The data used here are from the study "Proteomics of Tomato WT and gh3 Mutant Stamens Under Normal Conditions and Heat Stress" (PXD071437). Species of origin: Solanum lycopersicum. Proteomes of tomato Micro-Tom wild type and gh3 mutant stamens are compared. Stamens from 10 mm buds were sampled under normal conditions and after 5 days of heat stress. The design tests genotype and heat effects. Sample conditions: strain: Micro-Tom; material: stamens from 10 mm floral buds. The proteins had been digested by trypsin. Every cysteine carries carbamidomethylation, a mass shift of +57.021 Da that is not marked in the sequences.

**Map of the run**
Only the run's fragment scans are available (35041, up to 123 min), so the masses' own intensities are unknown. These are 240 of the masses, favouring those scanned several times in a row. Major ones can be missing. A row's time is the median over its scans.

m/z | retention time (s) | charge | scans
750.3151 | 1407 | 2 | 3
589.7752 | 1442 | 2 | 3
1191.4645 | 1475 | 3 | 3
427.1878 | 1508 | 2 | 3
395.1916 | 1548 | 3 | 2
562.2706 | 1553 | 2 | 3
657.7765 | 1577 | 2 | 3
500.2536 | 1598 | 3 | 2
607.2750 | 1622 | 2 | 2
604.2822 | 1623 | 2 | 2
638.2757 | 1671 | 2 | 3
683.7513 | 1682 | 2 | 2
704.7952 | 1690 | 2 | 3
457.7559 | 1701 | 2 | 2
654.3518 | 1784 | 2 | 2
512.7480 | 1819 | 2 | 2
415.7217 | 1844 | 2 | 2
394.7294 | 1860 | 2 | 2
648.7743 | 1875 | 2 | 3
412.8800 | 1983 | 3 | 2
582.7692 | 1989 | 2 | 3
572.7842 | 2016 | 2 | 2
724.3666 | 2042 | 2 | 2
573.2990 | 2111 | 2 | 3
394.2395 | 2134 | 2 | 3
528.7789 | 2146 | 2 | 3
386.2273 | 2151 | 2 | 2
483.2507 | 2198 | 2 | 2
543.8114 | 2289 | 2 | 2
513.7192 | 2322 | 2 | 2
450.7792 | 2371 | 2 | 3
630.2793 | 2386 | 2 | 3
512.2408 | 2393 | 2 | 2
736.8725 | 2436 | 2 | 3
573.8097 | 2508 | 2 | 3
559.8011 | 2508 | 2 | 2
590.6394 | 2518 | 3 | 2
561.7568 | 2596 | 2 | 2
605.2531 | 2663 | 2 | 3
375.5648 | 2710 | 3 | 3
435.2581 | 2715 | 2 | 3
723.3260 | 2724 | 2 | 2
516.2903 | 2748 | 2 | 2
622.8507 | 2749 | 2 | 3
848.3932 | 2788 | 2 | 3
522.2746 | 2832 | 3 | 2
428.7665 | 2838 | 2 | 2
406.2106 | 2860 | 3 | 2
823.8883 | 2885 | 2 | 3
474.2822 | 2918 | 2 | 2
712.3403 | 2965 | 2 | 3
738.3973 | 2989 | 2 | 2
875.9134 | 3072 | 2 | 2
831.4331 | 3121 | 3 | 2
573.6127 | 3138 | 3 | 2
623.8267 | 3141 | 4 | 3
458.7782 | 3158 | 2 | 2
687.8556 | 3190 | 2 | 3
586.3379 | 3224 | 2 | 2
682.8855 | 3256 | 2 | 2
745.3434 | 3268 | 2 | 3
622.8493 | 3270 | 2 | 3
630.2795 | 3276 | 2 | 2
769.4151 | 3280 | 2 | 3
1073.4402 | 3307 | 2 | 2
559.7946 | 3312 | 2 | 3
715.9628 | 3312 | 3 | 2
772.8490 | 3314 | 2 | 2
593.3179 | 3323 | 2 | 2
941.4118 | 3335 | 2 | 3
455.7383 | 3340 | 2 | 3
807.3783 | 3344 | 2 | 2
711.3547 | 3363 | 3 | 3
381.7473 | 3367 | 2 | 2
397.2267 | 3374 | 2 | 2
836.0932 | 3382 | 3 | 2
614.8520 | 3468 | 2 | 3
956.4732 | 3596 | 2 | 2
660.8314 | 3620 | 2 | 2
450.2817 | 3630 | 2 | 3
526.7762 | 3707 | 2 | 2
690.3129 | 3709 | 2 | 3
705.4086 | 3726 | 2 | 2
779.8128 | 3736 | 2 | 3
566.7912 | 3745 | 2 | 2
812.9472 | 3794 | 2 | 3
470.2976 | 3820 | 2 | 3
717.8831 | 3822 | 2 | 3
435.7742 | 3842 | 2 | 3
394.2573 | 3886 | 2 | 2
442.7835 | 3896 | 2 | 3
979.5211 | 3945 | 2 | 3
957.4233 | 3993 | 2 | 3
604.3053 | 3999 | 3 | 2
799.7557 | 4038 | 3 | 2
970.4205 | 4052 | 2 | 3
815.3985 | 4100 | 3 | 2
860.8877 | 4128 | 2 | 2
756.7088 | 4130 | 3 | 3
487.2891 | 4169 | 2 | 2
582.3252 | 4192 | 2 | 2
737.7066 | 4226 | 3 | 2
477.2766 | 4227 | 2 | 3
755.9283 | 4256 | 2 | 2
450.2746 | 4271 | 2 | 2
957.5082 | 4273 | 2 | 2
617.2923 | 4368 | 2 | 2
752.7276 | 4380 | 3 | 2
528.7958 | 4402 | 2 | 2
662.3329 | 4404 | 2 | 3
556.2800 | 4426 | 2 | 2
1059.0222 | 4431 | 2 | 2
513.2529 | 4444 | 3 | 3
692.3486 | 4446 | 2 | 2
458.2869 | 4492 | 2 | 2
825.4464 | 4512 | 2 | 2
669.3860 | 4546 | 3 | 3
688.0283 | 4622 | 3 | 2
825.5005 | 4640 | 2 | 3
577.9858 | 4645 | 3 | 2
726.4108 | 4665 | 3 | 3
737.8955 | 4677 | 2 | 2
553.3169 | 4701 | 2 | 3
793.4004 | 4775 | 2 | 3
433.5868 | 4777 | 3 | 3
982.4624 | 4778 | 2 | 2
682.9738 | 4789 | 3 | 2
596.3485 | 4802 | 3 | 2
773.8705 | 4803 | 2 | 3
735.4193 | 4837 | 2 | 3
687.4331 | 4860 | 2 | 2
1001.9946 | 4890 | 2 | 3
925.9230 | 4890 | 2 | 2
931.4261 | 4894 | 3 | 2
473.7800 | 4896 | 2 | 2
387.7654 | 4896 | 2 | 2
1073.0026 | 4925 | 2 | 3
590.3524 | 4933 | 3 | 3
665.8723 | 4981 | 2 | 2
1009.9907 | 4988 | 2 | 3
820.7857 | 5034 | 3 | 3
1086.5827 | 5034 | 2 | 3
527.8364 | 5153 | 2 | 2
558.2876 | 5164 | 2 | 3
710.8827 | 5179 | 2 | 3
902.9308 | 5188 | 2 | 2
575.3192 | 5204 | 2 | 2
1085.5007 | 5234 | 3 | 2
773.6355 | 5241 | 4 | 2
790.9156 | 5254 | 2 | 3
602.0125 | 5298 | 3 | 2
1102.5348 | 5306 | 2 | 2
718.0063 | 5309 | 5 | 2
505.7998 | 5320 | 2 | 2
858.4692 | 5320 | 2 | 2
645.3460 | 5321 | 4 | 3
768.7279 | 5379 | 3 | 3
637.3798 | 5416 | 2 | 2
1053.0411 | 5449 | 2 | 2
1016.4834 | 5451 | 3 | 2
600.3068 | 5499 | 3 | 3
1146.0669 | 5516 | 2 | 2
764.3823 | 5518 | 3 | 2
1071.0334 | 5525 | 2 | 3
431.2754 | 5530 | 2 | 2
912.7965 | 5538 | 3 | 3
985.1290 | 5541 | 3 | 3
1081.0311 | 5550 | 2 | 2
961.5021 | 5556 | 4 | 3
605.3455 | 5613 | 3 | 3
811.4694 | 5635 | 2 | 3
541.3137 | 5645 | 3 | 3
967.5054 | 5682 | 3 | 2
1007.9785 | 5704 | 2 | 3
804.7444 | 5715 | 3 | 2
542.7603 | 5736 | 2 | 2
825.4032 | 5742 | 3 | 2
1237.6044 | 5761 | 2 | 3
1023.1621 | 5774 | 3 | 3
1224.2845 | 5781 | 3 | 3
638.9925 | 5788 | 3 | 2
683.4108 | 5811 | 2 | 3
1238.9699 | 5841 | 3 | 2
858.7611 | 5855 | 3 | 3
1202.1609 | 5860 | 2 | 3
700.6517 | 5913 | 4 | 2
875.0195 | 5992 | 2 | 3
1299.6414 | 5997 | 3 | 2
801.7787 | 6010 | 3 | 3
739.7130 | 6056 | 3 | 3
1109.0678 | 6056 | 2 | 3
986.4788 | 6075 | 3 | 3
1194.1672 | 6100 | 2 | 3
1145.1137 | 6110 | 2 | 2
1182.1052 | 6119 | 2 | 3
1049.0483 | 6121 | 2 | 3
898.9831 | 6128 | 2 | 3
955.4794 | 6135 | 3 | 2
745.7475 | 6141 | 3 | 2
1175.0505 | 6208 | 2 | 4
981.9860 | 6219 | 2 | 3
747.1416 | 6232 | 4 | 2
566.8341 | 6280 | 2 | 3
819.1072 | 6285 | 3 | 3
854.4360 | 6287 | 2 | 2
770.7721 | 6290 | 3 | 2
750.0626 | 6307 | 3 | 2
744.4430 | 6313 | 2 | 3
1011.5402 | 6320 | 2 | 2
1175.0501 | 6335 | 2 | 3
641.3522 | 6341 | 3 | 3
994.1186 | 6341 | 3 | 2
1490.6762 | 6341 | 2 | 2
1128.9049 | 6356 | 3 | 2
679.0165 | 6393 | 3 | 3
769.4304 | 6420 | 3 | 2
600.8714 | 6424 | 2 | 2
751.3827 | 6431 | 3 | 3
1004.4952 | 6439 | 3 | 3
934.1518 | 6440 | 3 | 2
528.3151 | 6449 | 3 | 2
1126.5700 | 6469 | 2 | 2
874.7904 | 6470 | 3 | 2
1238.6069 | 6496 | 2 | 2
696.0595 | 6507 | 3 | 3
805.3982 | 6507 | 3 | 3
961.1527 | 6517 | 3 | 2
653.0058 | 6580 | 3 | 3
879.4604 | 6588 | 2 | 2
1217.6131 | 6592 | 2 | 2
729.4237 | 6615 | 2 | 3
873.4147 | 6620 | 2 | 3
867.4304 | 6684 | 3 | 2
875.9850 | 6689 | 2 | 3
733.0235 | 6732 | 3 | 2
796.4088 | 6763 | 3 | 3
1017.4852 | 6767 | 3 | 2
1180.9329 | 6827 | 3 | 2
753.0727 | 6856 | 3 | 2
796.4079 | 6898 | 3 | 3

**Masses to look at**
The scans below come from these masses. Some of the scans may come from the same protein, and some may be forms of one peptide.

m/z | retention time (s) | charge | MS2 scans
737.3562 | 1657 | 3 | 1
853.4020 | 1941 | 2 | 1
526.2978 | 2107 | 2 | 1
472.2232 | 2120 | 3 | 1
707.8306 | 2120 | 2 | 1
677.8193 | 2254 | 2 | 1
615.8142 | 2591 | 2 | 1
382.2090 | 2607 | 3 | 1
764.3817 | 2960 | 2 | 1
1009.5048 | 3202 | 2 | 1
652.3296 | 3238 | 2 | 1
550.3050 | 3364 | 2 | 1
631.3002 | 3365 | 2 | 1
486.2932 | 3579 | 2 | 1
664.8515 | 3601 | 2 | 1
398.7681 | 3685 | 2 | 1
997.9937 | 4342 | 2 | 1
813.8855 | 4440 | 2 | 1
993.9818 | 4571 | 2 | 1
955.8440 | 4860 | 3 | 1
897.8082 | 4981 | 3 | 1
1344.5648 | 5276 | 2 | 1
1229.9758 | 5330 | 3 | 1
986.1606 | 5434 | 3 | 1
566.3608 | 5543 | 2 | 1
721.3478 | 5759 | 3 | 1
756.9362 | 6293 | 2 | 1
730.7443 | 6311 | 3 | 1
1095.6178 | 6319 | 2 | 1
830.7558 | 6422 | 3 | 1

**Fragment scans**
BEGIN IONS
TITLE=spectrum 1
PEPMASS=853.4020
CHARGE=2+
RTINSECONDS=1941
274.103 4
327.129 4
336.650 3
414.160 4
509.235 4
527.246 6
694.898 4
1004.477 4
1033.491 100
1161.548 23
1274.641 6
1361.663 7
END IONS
Fragment matches:
y_10 1033.491
y_11 1161.548
y_12 1274.641
y_13 1361.663
b_3 274.103
b_4-H2O 327.129
b_5-H2O 414.160
b_6-H2O 527.246
Assignment: ESGASLQPSNATATSER
How sure: 90%
Protein: CCR4-NOT transcription complex subunit 1-like (LOC101267935, A0A3Q7EKB0)

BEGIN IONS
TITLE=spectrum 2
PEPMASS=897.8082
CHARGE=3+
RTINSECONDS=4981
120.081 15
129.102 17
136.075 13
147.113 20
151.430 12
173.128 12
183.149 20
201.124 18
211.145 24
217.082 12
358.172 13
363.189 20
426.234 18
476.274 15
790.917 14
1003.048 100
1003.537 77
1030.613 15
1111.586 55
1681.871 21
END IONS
Fragment matches:
y_1 147.113
y_3 363.189
y_4 476.274
y_14 2+ 790.917
y_15 1681.871
y_18 2+ 1003.048
b_4 358.172
b_11 1111.586
a_2 129.102
internal-SI-CO 173.128
internal-PL-CO 183.149
internal-SI 201.124
internal-PL 211.145
internal-SE 217.082
Y immonium 136.075
Assignment: VGNSISEPLLTTGDALDKYQIISEK
How sure: 90%
Protein: CCR4-NOT transcription complex subunit 1-like (LOC101267935, A0A3Q7EKB0)

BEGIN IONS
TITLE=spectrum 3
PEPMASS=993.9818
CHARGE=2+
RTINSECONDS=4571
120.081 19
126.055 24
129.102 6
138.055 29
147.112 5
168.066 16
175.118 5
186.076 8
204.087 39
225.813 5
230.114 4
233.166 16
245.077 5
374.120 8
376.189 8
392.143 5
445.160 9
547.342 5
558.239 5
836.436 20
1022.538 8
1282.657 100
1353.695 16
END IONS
Fragment matches:
y_1 147.112
y_5 547.342
y_8 836.436
y_10 1022.538
y_12 1282.657
y_13 1353.695
b_3 376.189
y_1-H2O 129.102
a_2 233.166
internal-DE 245.077
internal-DEE 374.120
internal-FDE 392.143
internal-DEEA 445.160
F immonium 120.081
Assignment: LFDEEAPYSVSSDSLSLK
How sure: 90%
Protein: Protein KAKU4 (A0A3Q7HHA9)

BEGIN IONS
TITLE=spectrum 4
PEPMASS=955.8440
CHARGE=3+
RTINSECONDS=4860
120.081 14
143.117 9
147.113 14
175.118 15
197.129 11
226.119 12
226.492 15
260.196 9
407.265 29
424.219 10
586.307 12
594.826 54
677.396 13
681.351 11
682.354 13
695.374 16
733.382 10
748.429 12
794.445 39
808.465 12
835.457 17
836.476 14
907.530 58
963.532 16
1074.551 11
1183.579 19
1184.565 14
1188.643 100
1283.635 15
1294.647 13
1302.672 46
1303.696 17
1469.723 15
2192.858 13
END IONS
Fragment matches:
y_1 147.113
y_2 260.196
y_3 407.265
y_6 677.396
y_7 748.429
y_8 835.457
y_9 963.532
y_11 1188.643
y_11 2+ 594.826
y_12 1302.672
b_2 197.129
b_7 681.351
b_8 794.445
b_9 907.530
b_13 1294.647
y_10-NH3 1074.551
y_11-NH3 2+ 586.307
internal-PQ 226.119
internal-PPQT 424.219
F immonium 120.081
Assignment: VPPQTSAIITNDGVGINPQQSAGNVFLK
How sure: 99%
Protein: Ubiquitin-fold modifier 1 (A0A3Q7HTA6)

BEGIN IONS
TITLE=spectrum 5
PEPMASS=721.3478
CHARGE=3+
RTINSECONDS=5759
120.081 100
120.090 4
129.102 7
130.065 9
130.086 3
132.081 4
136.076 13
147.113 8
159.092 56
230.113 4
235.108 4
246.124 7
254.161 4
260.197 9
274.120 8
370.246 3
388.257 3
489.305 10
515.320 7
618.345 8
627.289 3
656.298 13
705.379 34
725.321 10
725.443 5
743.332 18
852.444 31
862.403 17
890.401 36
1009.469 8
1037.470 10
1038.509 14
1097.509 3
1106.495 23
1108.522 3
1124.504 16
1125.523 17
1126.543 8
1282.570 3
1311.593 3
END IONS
Fragment matches:
y_1 147.113
y_2 260.197
y_3 388.257
y_4 489.305
y_5 618.345
y_6 705.379
y_7 852.444
b_2 254.161
b_6 656.298
b_7 743.332
b_8 890.401
b_9 1037.470
b_10 1124.504
y_1-H2O 129.102
y_1-NH3 130.086
y_3-H2O 370.246
y_9-NH3 1108.522
b_7-H2O 725.321
b_10-H2O 1106.495
a_8 862.403
a_9 1009.469
internal-TQ 230.113
internal-SF 235.108
internal-SW-CO 246.124
internal-SW 274.120
F immonium 120.081
W immonium 159.092
Assignment: RPASEDSFFSWFSETQLK
How sure: 99%
Protein: NAP1-related protein 2 (A0A3Q7F221)

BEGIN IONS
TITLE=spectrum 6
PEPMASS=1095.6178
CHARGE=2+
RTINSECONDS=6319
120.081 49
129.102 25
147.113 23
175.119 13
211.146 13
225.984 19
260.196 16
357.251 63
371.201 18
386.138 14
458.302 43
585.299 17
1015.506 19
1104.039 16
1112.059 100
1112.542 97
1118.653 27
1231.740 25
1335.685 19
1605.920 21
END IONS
Fragment matches:
y_1 147.113
y_2 260.196
y_3 357.251
y_4 458.302
y_10 1118.653
y_11 1231.740
y_14 1605.920
b_3 371.201
b_5 585.299
y_1-H2O 129.102
internal-PL 211.146
F immonium 120.081
Assignment: NKQDVFNLLGVDYIITPLK
How sure: 90%
Protein: trehalose-phosphatase (A0A3Q7HV25)

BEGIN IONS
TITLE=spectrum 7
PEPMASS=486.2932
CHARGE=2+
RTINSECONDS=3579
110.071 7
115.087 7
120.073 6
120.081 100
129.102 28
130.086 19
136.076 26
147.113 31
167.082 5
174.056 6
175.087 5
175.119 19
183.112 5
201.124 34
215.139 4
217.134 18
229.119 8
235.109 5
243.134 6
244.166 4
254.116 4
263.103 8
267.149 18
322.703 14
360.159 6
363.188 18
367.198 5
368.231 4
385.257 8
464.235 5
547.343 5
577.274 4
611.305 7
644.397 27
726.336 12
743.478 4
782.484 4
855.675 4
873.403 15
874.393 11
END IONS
Fragment matches:
y_1 147.113
y_5 547.343
y_6 644.397
y_6 2+ 322.703
y_7 743.478
b_2 229.119
y_1-H2O 129.102
y_1-NH3 130.086
a_2 201.124
Assignment: EVVPSSLLK
How sure: 80%
Protein: CCR4-NOT transcription complex subunit 1-like (LOC101267935, A0A3Q7EKB0), if the peptide is right

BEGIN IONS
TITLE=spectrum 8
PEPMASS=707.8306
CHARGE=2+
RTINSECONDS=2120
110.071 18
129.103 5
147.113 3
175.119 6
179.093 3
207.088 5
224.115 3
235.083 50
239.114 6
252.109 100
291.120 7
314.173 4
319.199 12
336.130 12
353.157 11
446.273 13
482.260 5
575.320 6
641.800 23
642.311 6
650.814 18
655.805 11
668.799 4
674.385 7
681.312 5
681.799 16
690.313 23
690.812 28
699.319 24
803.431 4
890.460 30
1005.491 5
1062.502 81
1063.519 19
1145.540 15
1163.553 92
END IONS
Fragment matches:
y_1 175.119
y_4 446.273
y_5 575.320
y_6 674.385
y_7 803.431
y_8 890.460
y_9 1005.491
y_10 1062.502
y_11 1163.553
y_12 2+ 650.814
b_2 252.109
b_3 353.157
y_11-H2O 1145.540
y_12-H2O 2+ 641.800
b_2-NH3 235.083
b_3-NH3 336.130
a_2 224.115
parent-NH3 2+ 699.319
internal-HT 239.114
H immonium 110.071
Assignment: NHTGDSEVESALR
How sure: 99%
Protein: trehalose-phosphatase (A0A3Q7HV25)

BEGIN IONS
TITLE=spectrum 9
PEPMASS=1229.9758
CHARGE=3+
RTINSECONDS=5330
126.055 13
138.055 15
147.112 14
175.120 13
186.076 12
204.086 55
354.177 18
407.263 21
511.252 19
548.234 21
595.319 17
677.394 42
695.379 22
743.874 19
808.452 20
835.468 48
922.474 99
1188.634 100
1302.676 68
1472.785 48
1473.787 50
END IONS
Compared with scan 4, this peptide measures about 822.40 Da heavier. Shared peaks include that scan's y_1, y_3, y_6, y_8, y_11 and y_12.
Fragment matches:
y_1 147.112
y_3 407.263
y_6 677.394
y_8 835.468
y_11 1188.634
y_12 1302.676
y_14 1472.785
b_5 548.234
b_8 922.474
internal-PQQ 354.177
internal-PPQTS 511.252
y_14 isotope 1473.787
Assignment: FAAEEFKVPPQTSAIITNDGVGINPQQSAGNVFLK
How sure: 90%
Protein: Ubiquitin-fold modifier 1 (A0A3Q7HTA6)

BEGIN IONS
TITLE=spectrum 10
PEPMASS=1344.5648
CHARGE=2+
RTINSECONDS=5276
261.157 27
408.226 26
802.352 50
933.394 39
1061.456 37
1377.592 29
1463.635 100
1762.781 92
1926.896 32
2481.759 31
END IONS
Fragment matches:
y_2 261.157
y_3 408.226
y_6 802.352
y_7 933.394
y_8 1061.456
y_12 1463.635
y_15 1762.781
Assignment: ALSDSECYGLESSDLQMSCFFNK
How sure: 90%
Protein: trehalose-phosphatase (A0A3Q7HV25)

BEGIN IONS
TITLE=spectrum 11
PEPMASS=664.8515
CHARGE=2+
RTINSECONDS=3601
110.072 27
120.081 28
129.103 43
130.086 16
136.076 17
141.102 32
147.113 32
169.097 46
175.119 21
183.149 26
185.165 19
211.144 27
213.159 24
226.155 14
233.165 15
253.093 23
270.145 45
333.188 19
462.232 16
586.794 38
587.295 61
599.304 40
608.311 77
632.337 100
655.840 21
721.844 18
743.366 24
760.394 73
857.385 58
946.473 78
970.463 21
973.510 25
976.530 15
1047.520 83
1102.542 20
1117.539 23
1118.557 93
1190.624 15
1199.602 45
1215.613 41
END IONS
Fragment matches:
y_1 175.119
y_3 333.188
y_4 462.232
y_6 632.337
y_7 760.394
y_8 946.473
y_9 1047.520
y_10 1118.557
y_11 1215.613
y_11 2+ 608.311
b_2 211.144
y_7-NH3 743.366
y_11-H2O 2+ 599.304
a_2 183.149
parent-H2O 2+ 655.840
internal-PA-CO 141.102
internal-PA 169.097
internal-PAT 270.145
Assignment: IPATWQGIEASR
How sure: 99%
Protein: a variant or close relative of trehalose-phosphatase (A0A3Q7HV25)

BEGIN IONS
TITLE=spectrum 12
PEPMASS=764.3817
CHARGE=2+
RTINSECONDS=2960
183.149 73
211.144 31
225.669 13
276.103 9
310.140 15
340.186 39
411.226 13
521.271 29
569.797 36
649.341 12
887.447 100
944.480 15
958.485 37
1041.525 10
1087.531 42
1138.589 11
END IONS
Fragment matches:
y_8 887.447
y_9 958.485
y_10 1087.531
y_12 2+ 649.341
b_3-H2O 310.140
internal-PI-CO 183.149
internal-PI 211.144
internal-PIE 340.186
internal-PIEA 411.226
Assignment: ETPIEAPASEIQDK
How sure: 90%
Protein: CCR4-NOT transcription complex subunit 1-like (LOC101267935, A0A3Q7EKB0)

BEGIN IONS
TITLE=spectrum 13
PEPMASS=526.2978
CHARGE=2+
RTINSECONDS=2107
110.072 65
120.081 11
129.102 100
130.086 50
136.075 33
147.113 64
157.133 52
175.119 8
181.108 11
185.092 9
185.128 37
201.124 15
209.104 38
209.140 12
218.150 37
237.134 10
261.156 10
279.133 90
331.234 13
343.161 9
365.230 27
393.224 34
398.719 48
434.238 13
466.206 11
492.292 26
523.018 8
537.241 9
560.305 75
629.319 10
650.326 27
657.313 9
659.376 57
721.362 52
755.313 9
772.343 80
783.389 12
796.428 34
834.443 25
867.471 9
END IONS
Fragment matches:
y_1 147.113
y_2 218.150
y_3 331.234
y_6 560.305
y_7 659.376
y_8 796.428
y_8 2+ 398.719
y_9 867.471
y_9 2+ 434.238
b_2 185.128
b_4 393.224
b_5 492.292
b_8 721.362
b_9 834.443
y_1-H2O 129.102
y_1-NH3 130.086
y_2-NH3 201.124
a_2 157.133
a_4 365.230
internal-AH-CO 181.108
internal-AH 209.104
internal-HV-CO 209.140
internal-HV 237.134
internal-GGDL 343.161
H immonium 110.072
Assignment: ALAHVGGDLAK
How sure: 99%
Protein: trehalose-phosphatase (A0A3Q7HV25)

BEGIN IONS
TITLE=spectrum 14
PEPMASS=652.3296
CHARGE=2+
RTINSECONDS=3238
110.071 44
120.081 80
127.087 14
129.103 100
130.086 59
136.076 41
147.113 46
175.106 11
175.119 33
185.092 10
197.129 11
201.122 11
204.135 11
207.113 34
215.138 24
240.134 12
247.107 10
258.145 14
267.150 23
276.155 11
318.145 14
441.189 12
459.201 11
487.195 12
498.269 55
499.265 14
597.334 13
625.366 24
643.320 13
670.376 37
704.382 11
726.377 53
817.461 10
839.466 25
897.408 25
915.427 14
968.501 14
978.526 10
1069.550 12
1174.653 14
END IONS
Fragment matches:
y_1 175.119
y_4 498.269
y_5 597.334
y_6 726.377
y_7 839.466
y_8 968.501
y_9 1069.550
b_3-H2O 318.145
a_2 207.113
parent-H2O 2+ 643.320
Y immonium 136.076
Assignment: AYTEIEVPPER
How sure: 99%
Protein: trehalose-phosphatase (A0A3Q7HV25)

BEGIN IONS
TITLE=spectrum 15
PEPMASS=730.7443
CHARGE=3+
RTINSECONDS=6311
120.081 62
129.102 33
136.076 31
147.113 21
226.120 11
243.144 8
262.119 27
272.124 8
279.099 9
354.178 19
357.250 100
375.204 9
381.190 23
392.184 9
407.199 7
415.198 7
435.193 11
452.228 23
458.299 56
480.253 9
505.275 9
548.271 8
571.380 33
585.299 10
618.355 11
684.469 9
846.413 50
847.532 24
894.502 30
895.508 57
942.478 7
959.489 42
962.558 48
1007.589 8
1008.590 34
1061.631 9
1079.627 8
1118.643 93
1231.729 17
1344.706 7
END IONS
The same neutral mass as scan 6, at another charge and at about the same time. Shared peaks include that scan's b_5, y_1, y_3, y_4, y_10 and y_11.
Fragment matches:
y_1 147.113
y_3 357.250
y_4 458.299
y_5 571.380
y_6 684.469
y_7 847.532
y_8 962.558
y_9 1061.631
y_10 1118.643
y_11 1231.729
b_2 243.144
b_5 585.299
b_7 846.413
b_8 959.489
b_8 2+ 480.253
y_1-H2O 129.102
b_2-NH3 226.120
b_3-NH3 354.178
b_7-NH3 2+ 415.198
b_8-NH3 942.478
internal-FN 262.119
internal-GVD 272.124
internal-DY 279.099
internal-FNL 375.204
internal-DYI 392.184
F immonium 120.081
Y immonium 136.076
Assignment: NKQDVFNLLGVDYIITPLK
How sure: 99%
Protein: trehalose-phosphatase (A0A3Q7HV25)

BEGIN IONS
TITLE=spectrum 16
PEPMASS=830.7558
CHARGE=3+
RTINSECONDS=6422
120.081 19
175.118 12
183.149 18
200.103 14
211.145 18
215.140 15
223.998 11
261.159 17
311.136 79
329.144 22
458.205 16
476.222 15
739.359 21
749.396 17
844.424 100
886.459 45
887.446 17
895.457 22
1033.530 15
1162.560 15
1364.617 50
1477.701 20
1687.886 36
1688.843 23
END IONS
Fragment matches:
y_1 175.118
y_6 749.396
y_7 886.459
y_8 1033.530
y_9 1162.560
y_11 1364.617
y_12 1477.701
y_12 2+ 739.359
y_14 2+ 844.424
b_3 329.144
b_3-H2O 311.136
b_4-H2O 458.205
internal-PL-CO 183.149
internal-AQ 200.103
internal-PL 211.145
internal-LT 215.140
internal-FI 261.159
F immonium 120.081
Assignment: EAQFILTPLLSDEFHEANFLR
How sure: 90%
Protein: CCR4-NOT transcription complex subunit 1-like (LOC101267935, A0A3Q7EKB0)

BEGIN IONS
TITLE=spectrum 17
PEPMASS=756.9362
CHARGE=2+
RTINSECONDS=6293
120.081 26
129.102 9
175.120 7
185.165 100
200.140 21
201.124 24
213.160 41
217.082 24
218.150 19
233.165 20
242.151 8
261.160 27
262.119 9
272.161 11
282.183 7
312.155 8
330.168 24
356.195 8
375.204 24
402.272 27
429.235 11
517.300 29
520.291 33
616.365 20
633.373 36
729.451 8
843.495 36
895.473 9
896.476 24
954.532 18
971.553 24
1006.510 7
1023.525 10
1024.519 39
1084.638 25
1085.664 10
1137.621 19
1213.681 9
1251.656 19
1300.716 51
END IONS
Fragment matches:
y_2 218.150
y_4 402.272
y_5 517.300
y_6 616.365
y_7 729.451
y_8 843.495
y_9 971.553
y_10 1084.638
y_11 1213.681
y_12 1300.716
b_2 213.160
b_4 429.235
y_1-H2O 129.102
y_2-H2O 200.140
y_2-NH3 201.124
y_9-NH3 954.532
b_3-H2O 282.183
a_2 185.165
internal-SE 217.082
internal-LQ 242.151
internal-ISE-H2O 312.155
internal-ISE 330.168
internal-LQN 356.195
Assignment: VISELQNLVDALAK
How sure: 99%
Protein: CCR4-NOT transcription complex subunit 1-like (LOC101267935, A0A3Q7EKB0)
Probable co-eluting peptide: LFNIQFDIPTFR/2 at m/z 755.90, with y_1 175.120, b_2 261.160, b_3 375.204, y_4 520.291, y_5 633.373, y_7 895.473, y_8 1023.525

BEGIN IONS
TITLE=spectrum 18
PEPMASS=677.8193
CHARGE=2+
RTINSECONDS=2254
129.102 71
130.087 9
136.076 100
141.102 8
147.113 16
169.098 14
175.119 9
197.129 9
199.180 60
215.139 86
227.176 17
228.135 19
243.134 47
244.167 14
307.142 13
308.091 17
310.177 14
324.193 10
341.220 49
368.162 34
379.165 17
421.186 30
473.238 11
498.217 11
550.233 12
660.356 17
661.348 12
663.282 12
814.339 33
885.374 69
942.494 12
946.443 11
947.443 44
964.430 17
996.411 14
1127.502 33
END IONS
Fragment matches:
y_1 147.113
y_2 307.142
y_3 421.186
y_4 550.233
y_6 814.339
y_7 885.374
b_2 243.134
y_1-H2O 129.102
y_1-NH3 130.087
y_8-NH3 996.411
y_8-H2O 2+ 498.217
b_3-H2O 324.193
a_2 215.139
internal-VQ 228.135
internal-IVQ 341.220
Y immonium 136.076
Assignment: EIVQATYENCK
How sure: 99%
Protein: CCR4-NOT transcription complex subunit 1-like (LOC101267935, A0A3Q7EKB0)

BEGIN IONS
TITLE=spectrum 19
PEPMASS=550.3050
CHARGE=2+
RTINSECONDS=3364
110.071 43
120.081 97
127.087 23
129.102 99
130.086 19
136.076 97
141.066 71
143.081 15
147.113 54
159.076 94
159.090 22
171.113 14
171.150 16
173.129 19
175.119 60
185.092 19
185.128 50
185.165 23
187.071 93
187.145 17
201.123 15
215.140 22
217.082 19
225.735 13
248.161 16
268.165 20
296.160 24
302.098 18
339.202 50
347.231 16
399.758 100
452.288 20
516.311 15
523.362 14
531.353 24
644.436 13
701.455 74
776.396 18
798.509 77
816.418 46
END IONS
Fragment matches:
y_1 147.113
y_2 248.161
y_3 347.231
y_5 531.353
y_6 644.436
y_7 701.455
y_8 798.509
y_8 2+ 399.758
b_2 187.071
b_3 302.098
y_1-H2O 129.102
y_1-NH3 130.086
a_2 159.076
internal-PGL 268.165
internal-PGLA 339.202
internal-PGLAL 452.288
Assignment: GEDPGLALVTK
How sure: 99%
Protein: trehalose-phosphatase (A0A3Q7HV25)

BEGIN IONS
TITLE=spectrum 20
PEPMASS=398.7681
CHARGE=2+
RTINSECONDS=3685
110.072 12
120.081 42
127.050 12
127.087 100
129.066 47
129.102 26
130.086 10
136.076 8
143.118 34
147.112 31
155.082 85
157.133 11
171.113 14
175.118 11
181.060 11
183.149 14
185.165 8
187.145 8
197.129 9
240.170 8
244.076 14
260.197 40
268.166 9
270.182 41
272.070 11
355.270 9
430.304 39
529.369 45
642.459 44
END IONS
Fragment matches:
y_1 147.112
y_2 260.197
y_4 430.304
y_5 529.369
y_6 642.459
b_2 155.082
b_3 268.166
y_1-H2O 129.102
y_1-NH3 130.086
y_3-H2O 355.270
a_2 127.087
a_3 240.170
internal-GI-CO 143.118
internal-GI 171.113
internal-IVG 270.182
Assignment: GPIVGILK
How sure: 99%
Protein: Uncharacterized protein (A0A3Q7FGT6)

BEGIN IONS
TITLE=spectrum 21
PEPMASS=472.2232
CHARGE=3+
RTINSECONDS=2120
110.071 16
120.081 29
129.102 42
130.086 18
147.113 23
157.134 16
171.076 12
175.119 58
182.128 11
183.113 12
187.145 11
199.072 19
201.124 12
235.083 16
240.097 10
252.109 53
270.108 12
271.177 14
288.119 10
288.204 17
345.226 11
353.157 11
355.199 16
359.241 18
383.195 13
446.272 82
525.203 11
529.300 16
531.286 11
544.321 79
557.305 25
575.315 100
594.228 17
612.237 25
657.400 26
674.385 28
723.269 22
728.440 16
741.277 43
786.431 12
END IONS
The same neutral mass as scan 8, in a different charge state and at about the same time. The peaks in common include that scan's b_2, b_3, y_1, y_4, y_5 and y_6.
Fragment matches:
y_1 175.119
y_2 288.204
y_3 359.241
y_4 446.272
y_5 575.315
y_6 674.385
b_2 252.109
b_3 353.157
b_5 525.203
b_6 612.237
b_7 741.277
y_2-NH3 271.177
y_5-H2O 557.305
b_2-NH3 235.083
b_6-H2O 594.228
b_7-H2O 723.269
internal-ESA-H2O 270.108
internal-ESA 288.119
H immonium 110.071
Assignment: NHTGDSEVESALR
How sure: 99%
Protein: trehalose-phosphatase (A0A3Q7HV25)

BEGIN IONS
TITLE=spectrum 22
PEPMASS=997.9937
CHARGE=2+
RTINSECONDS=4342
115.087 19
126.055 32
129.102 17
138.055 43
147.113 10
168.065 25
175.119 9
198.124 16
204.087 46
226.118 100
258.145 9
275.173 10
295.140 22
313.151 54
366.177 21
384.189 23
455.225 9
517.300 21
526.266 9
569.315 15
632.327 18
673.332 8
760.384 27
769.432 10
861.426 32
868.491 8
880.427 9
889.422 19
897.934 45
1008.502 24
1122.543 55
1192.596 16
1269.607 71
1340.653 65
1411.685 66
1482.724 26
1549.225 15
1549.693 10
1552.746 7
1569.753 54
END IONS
Fragment matches:
y_1 147.113
y_2 275.173
y_4 517.300
y_5 632.327
y_6 760.384
y_7 861.426
y_8 1008.502
y_9 1122.543
y_10 1269.607
y_11 1340.653
y_12 1411.685
y_13 1482.724
y_14 1569.753
y_16 2+ 897.934
y_1-H2O 129.102
y_2-NH3 258.145
y_14-NH3 1552.746
y_16-NH3 2+ 889.422
internal-PQ-CO 198.124
internal-PQ 226.118
internal-SPQ-H2O 295.140
internal-SPQ 313.151
internal-PQSA 384.189
internal-PQSAA 455.225
internal-PQSAAA 526.266
Assignment: LSPQSAAAFNFTQDELQK
How sure: 99%
Protein: trehalose-phosphatase (A0A3Q7HV25)

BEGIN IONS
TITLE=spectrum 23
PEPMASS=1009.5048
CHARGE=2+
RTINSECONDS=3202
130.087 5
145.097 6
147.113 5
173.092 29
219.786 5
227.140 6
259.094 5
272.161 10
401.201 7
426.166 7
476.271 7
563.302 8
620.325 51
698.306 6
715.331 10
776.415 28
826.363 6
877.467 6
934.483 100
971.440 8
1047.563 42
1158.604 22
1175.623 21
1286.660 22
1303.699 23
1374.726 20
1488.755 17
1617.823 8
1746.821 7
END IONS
Fragment matches:
y_1 147.113
y_4 476.271
y_5 563.302
y_6 620.325
y_8 776.415
y_9 877.467
y_10 934.483
y_11 1047.563
y_12 1175.623
y_13 1303.699
y_14 1374.726
y_15 1488.755
y_16 1617.823
b_2 173.092
b_3 272.161
b_4 401.201
b_7 715.331
b_9 971.440
y_1-NH3 130.087
y_12-NH3 1158.604
y_13-NH3 1286.660
b_7-NH3 698.306
b_8-NH3 826.363
a_2 145.097
internal-EE 259.094
Assignment: TAVEENAQQIGTGVGSSIEK
How sure: 99%
Protein: NAP1-related protein 2 (A0A3Q7F221)

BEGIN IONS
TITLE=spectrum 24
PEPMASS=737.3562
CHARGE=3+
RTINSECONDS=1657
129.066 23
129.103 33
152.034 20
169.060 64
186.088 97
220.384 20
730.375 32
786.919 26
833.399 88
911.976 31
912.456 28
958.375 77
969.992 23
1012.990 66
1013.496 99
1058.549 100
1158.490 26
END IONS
Fragment matches:
y_8 833.399
y_10 1058.549
y_14 2+ 730.375
y_15 2+ 786.919
y_17 2+ 911.976
y_19 2+ 1012.990
b_2 186.088
y_1-H2O 129.103
b_2-NH3 169.060
y_19 2+ isotope 1013.496
Assignment: GQSDSYIGSEKPKPGTSTQDK
How sure: 90%
Protein: Protein KAKU4 (A0A3Q7HHA9)

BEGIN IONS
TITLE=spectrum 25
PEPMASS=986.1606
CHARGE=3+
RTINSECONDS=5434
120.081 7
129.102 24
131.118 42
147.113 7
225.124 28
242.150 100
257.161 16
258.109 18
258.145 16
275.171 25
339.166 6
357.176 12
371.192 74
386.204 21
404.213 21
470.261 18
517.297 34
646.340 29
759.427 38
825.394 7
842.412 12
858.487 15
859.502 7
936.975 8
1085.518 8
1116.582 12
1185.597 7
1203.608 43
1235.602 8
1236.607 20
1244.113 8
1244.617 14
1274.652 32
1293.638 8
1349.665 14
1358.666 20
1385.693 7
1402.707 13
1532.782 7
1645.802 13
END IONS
Fragment matches:
y_1 147.113
y_2 275.171
y_3 404.213
y_4 517.297
y_5 646.340
y_6 759.427
y_7 858.487
y_9 1116.582
y_10 1203.608
y_11 1274.652
y_12 1402.707
y_14 1645.802
y_16 2+ 936.975
y_21 2+ 1244.113
y_22 2+ 1293.638
b_2 242.150
b_3 371.192
b_4 470.261
y_1-H2O 129.102
y_2-H2O 257.161
y_2-NH3 258.145
y_3-H2O 386.204
y_10-H2O 1185.597
y_12-NH3 1385.693
y_21-NH3 2+ 1235.602
y_23-NH3 2+ 1349.665
b_2-NH3 225.124
internal-QE 258.109
internal-QEV-H2O 339.166
internal-QEV 357.176
y_21 2+ isotope 1244.617
Assignment: LQEVQDELEKVNEQASEEVLEIEQK
How sure: 99%
Protein: NAP1-related protein 2 (A0A3Q7F221)

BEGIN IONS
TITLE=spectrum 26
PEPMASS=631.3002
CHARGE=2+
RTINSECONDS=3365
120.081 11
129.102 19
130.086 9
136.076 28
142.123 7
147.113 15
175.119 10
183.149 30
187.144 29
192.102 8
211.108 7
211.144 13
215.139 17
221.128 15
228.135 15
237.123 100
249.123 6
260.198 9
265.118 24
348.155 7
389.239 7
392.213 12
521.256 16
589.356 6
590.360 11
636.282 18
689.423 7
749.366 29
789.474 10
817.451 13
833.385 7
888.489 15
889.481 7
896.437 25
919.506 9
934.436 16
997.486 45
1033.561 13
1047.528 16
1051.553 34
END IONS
Fragment matches:
y_1 147.113
y_4 392.213
y_5 521.256
y_6 636.282
y_7 749.366
y_8 896.437
y_9 997.486
b_2 265.118
y_1-H2O 129.102
y_1-NH3 130.086
b_3-H2O 348.155
a_2 237.123
internal-TF-CO 221.128
internal-TF 249.123
F immonium 120.081
Y immonium 136.076
Assignment: TYTFLDEGSTK
How sure: 99%
Protein: NAP1-related protein 2 (A0A3Q7F221)

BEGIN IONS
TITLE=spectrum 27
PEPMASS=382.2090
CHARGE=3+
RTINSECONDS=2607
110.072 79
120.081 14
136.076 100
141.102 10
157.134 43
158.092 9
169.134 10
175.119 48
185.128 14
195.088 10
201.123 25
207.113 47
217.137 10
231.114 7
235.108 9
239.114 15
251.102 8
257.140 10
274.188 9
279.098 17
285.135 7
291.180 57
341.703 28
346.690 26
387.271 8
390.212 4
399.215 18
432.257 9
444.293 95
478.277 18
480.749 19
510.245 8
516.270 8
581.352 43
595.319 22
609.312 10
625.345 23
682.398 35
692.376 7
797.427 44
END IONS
Fragment matches:
y_1 175.119
y_2 274.188
y_3 387.271
y_4 444.293
y_5 581.352
y_5 2+ 291.180
y_6 682.398
y_6 2+ 341.703
y_7 797.427
y_7 2+ 399.215
y_8 2+ 480.749
y_9 2+ 516.270
b_2 185.128
y_1-NH3 158.092
y_7-H2O 2+ 390.212
a_2 157.134
internal-HG 195.088
internal-AY-CO 207.113
internal-AY 235.108
internal-TH 239.114
internal-YD-CO 251.102
internal-YD 279.098
H immonium 110.072
Y immonium 136.076
Assignment: LAYDTHGIVR
How sure: 99%
Protein: trehalose-phosphatase (A0A3Q7HV25)

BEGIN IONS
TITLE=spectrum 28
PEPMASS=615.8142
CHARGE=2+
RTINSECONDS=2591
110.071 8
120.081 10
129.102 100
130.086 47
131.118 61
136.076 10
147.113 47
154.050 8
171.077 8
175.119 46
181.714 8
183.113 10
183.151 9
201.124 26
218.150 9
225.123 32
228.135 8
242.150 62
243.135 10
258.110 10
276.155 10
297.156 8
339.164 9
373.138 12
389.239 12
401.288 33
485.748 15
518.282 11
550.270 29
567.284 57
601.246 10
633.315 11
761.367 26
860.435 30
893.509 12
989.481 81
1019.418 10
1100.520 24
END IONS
Fragment matches:
y_1 147.113
y_2 276.155
y_3 389.239
y_4 518.282
y_5 633.315
y_6 761.367
y_7 860.435
y_8 989.481
b_2 242.150
y_1-H2O 129.102
y_1-NH3 130.086
y_9-NH3 1100.520
y_9-H2O 2+ 550.270
b_2-NH3 225.123
internal-VQ 228.135
internal-EL 243.135
internal-QE 258.110
internal-QDE 373.138
Assignment: LQEVQDELEK
How sure: 99%
Protein: NAP1-related protein 2 (A0A3Q7F221)

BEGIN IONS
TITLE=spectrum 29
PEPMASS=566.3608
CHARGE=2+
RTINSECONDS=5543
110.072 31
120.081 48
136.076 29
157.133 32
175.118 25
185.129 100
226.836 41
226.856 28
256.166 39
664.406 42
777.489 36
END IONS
Fragment matches:
y_6 664.406
y_7 777.489
b_2 185.129
b_3 256.166
a_2 157.133
F immonium 120.081
Assignment: IAAVLFGSLIK
How sure: 90%
Protein: CCR4-NOT transcription complex subunit 1-like (LOC101267935, A0A3Q7EKB0)

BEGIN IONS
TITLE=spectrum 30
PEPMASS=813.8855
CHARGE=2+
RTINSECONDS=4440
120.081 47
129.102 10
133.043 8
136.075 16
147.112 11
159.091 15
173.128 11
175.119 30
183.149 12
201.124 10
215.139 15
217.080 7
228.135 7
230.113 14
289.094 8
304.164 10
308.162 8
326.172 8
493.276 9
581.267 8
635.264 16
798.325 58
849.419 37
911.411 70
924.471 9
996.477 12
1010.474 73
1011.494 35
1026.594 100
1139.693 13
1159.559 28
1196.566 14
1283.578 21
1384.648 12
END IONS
Fragment matches:
y_1 175.119
y_2 304.164
y_5 635.264
y_6 798.325
y_7 911.411
y_8 1010.474
y_9 1196.566
y_10 1283.578
y_11 1384.648
b_3-H2O 326.172
a_2 215.139
Y immonium 136.075
W immonium 159.091
Assignment: ELTSWVIYSDEER
How sure: 99%
Protein: CCR4-NOT transcription complex subunit 1-like (LOC101267935, A0A3Q7EKB0)

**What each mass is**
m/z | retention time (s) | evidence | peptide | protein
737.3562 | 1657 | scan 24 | GQSDSYIGSEKPKPGTSTQDK | Protein KAKU4 (A0A3Q7HHA9)
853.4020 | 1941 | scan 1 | ESGASLQPSNATATSER | CCR4-NOT transcription complex subunit 1-like (A0A3Q7EKB0)
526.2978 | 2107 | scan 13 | ALAHVGGDLAK | trehalose-phosphatase (A0A3Q7HV25)
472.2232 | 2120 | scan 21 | NHTGDSEVESALR | trehalose-phosphatase (A0A3Q7HV25)
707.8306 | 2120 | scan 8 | NHTGDSEVESALR | trehalose-phosphatase (A0A3Q7HV25)
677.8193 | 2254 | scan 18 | EIVQATYENCK | CCR4-NOT transcription complex subunit 1-like (A0A3Q7EKB0)
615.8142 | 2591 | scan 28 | LQEVQDELEK | NAP1-related protein 2 (A0A3Q7F221)
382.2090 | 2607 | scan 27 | LAYDTHGIVR | trehalose-phosphatase (A0A3Q7HV25)
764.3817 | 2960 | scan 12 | ETPIEAPASEIQDK | CCR4-NOT transcription complex subunit 1-like (A0A3Q7EKB0)
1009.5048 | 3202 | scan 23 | TAVEENAQQIGTGVGSSIEK | NAP1-related protein 2 (A0A3Q7F221)
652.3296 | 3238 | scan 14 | AYTEIEVPPER | trehalose-phosphatase (A0A3Q7HV25)
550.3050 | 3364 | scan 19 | GEDPGLALVTK | trehalose-phosphatase (A0A3Q7HV25)
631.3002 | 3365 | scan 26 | TYTFLDEGSTK | NAP1-related protein 2 (A0A3Q7F221)
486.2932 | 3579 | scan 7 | EVVPSSLLK (uncertain) | CCR4-NOT transcription complex subunit 1-like (A0A3Q7EKB0), if the peptide is right
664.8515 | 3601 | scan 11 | IPATWQGIEASR | a variant or close relative of trehalose-phosphatase (A0A3Q7HV25)
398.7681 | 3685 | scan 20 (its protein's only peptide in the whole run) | GPIVGILK | Uncharacterized protein (A0A3Q7FGT6) (rests on one peptide)
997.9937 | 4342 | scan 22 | LSPQSAAAFNFTQDELQK | trehalose-phosphatase (A0A3Q7HV25)
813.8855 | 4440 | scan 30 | ELTSWVIYSDEER | CCR4-NOT transcription complex subunit 1-like (A0A3Q7EKB0)
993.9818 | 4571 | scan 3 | LFDEEAPYSVSSDSLSLK | Protein KAKU4 (A0A3Q7HHA9)
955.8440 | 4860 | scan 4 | VPPQTSAIITNDGVGINPQQSAGNVFLK | Ubiquitin-fold modifier 1 (A0A3Q7HTA6)
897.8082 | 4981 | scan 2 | VGNSISEPLLTTGDALDKYQIISEK | CCR4-NOT transcription complex subunit 1-like (A0A3Q7EKB0)
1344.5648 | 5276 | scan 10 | ALSDSECYGLESSDLQMSCFFNK | trehalose-phosphatase (A0A3Q7HV25)
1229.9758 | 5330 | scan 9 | FAAEEFKVPPQTSAIITNDGVGINPQQSAGNVFLK | Ubiquitin-fold modifier 1 (A0A3Q7HTA6)
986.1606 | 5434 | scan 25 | LQEVQDELEKVNEQASEEVLEIEQK | NAP1-related protein 2 (A0A3Q7F221)
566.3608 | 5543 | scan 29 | IAAVLFGSLIK | CCR4-NOT transcription complex subunit 1-like (A0A3Q7EKB0)
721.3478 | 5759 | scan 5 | RPASEDSFFSWFSETQLK | NAP1-related protein 2 (A0A3Q7F221)
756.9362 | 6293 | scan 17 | VISELQNLVDALAK | CCR4-NOT transcription complex subunit 1-like (A0A3Q7EKB0)
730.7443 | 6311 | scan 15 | NKQDVFNLLGVDYIITPLK | trehalose-phosphatase (A0A3Q7HV25)
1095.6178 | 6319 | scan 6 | NKQDVFNLLGVDYIITPLK | trehalose-phosphatase (A0A3Q7HV25)
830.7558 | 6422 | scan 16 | EAQFILTPLLSDEFHEANFLR | CCR4-NOT transcription complex subunit 1-like (A0A3Q7EKB0)

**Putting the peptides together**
- Scans 1, 2, 12, 16, 17, 18, 29 and 30: 8 peptides of CCR4-NOT transcription complex subunit 1-like (LOC101267935, A0A3Q7EKB0). These scans cover residues 188-208, 725-735, 956-969, 1035-1045, 1607-1648, 1724-1736 and 1791-1804 of its 2411 residues. Scan 7 may belong here too.
- Scans 3 and 24: 2 peptides of Protein KAKU4 (A0A3Q7HHA9). These scans cover residues 260-277 and 452-472 of its 560 residues.
- Scans 4 and 9: 2 peptides of Ubiquitin-fold modifier 1 (A0A3Q7HTA6). These scans cover residues 69-103 of its 123 residues.
- Scans 5, 23, 25, 26 and 28: 5 peptides of NAP1-related protein 2 (A0A3Q7F221). These scans cover residues 11-55, 138-148 and 175-192 of its 214 residues.
- Scans 6, 8, 10, 11, 13, 14, 15, 19, 21, 22 and 27: 9 peptides of trehalose-phosphatase (A0A3Q7HV25) or of its close relatives.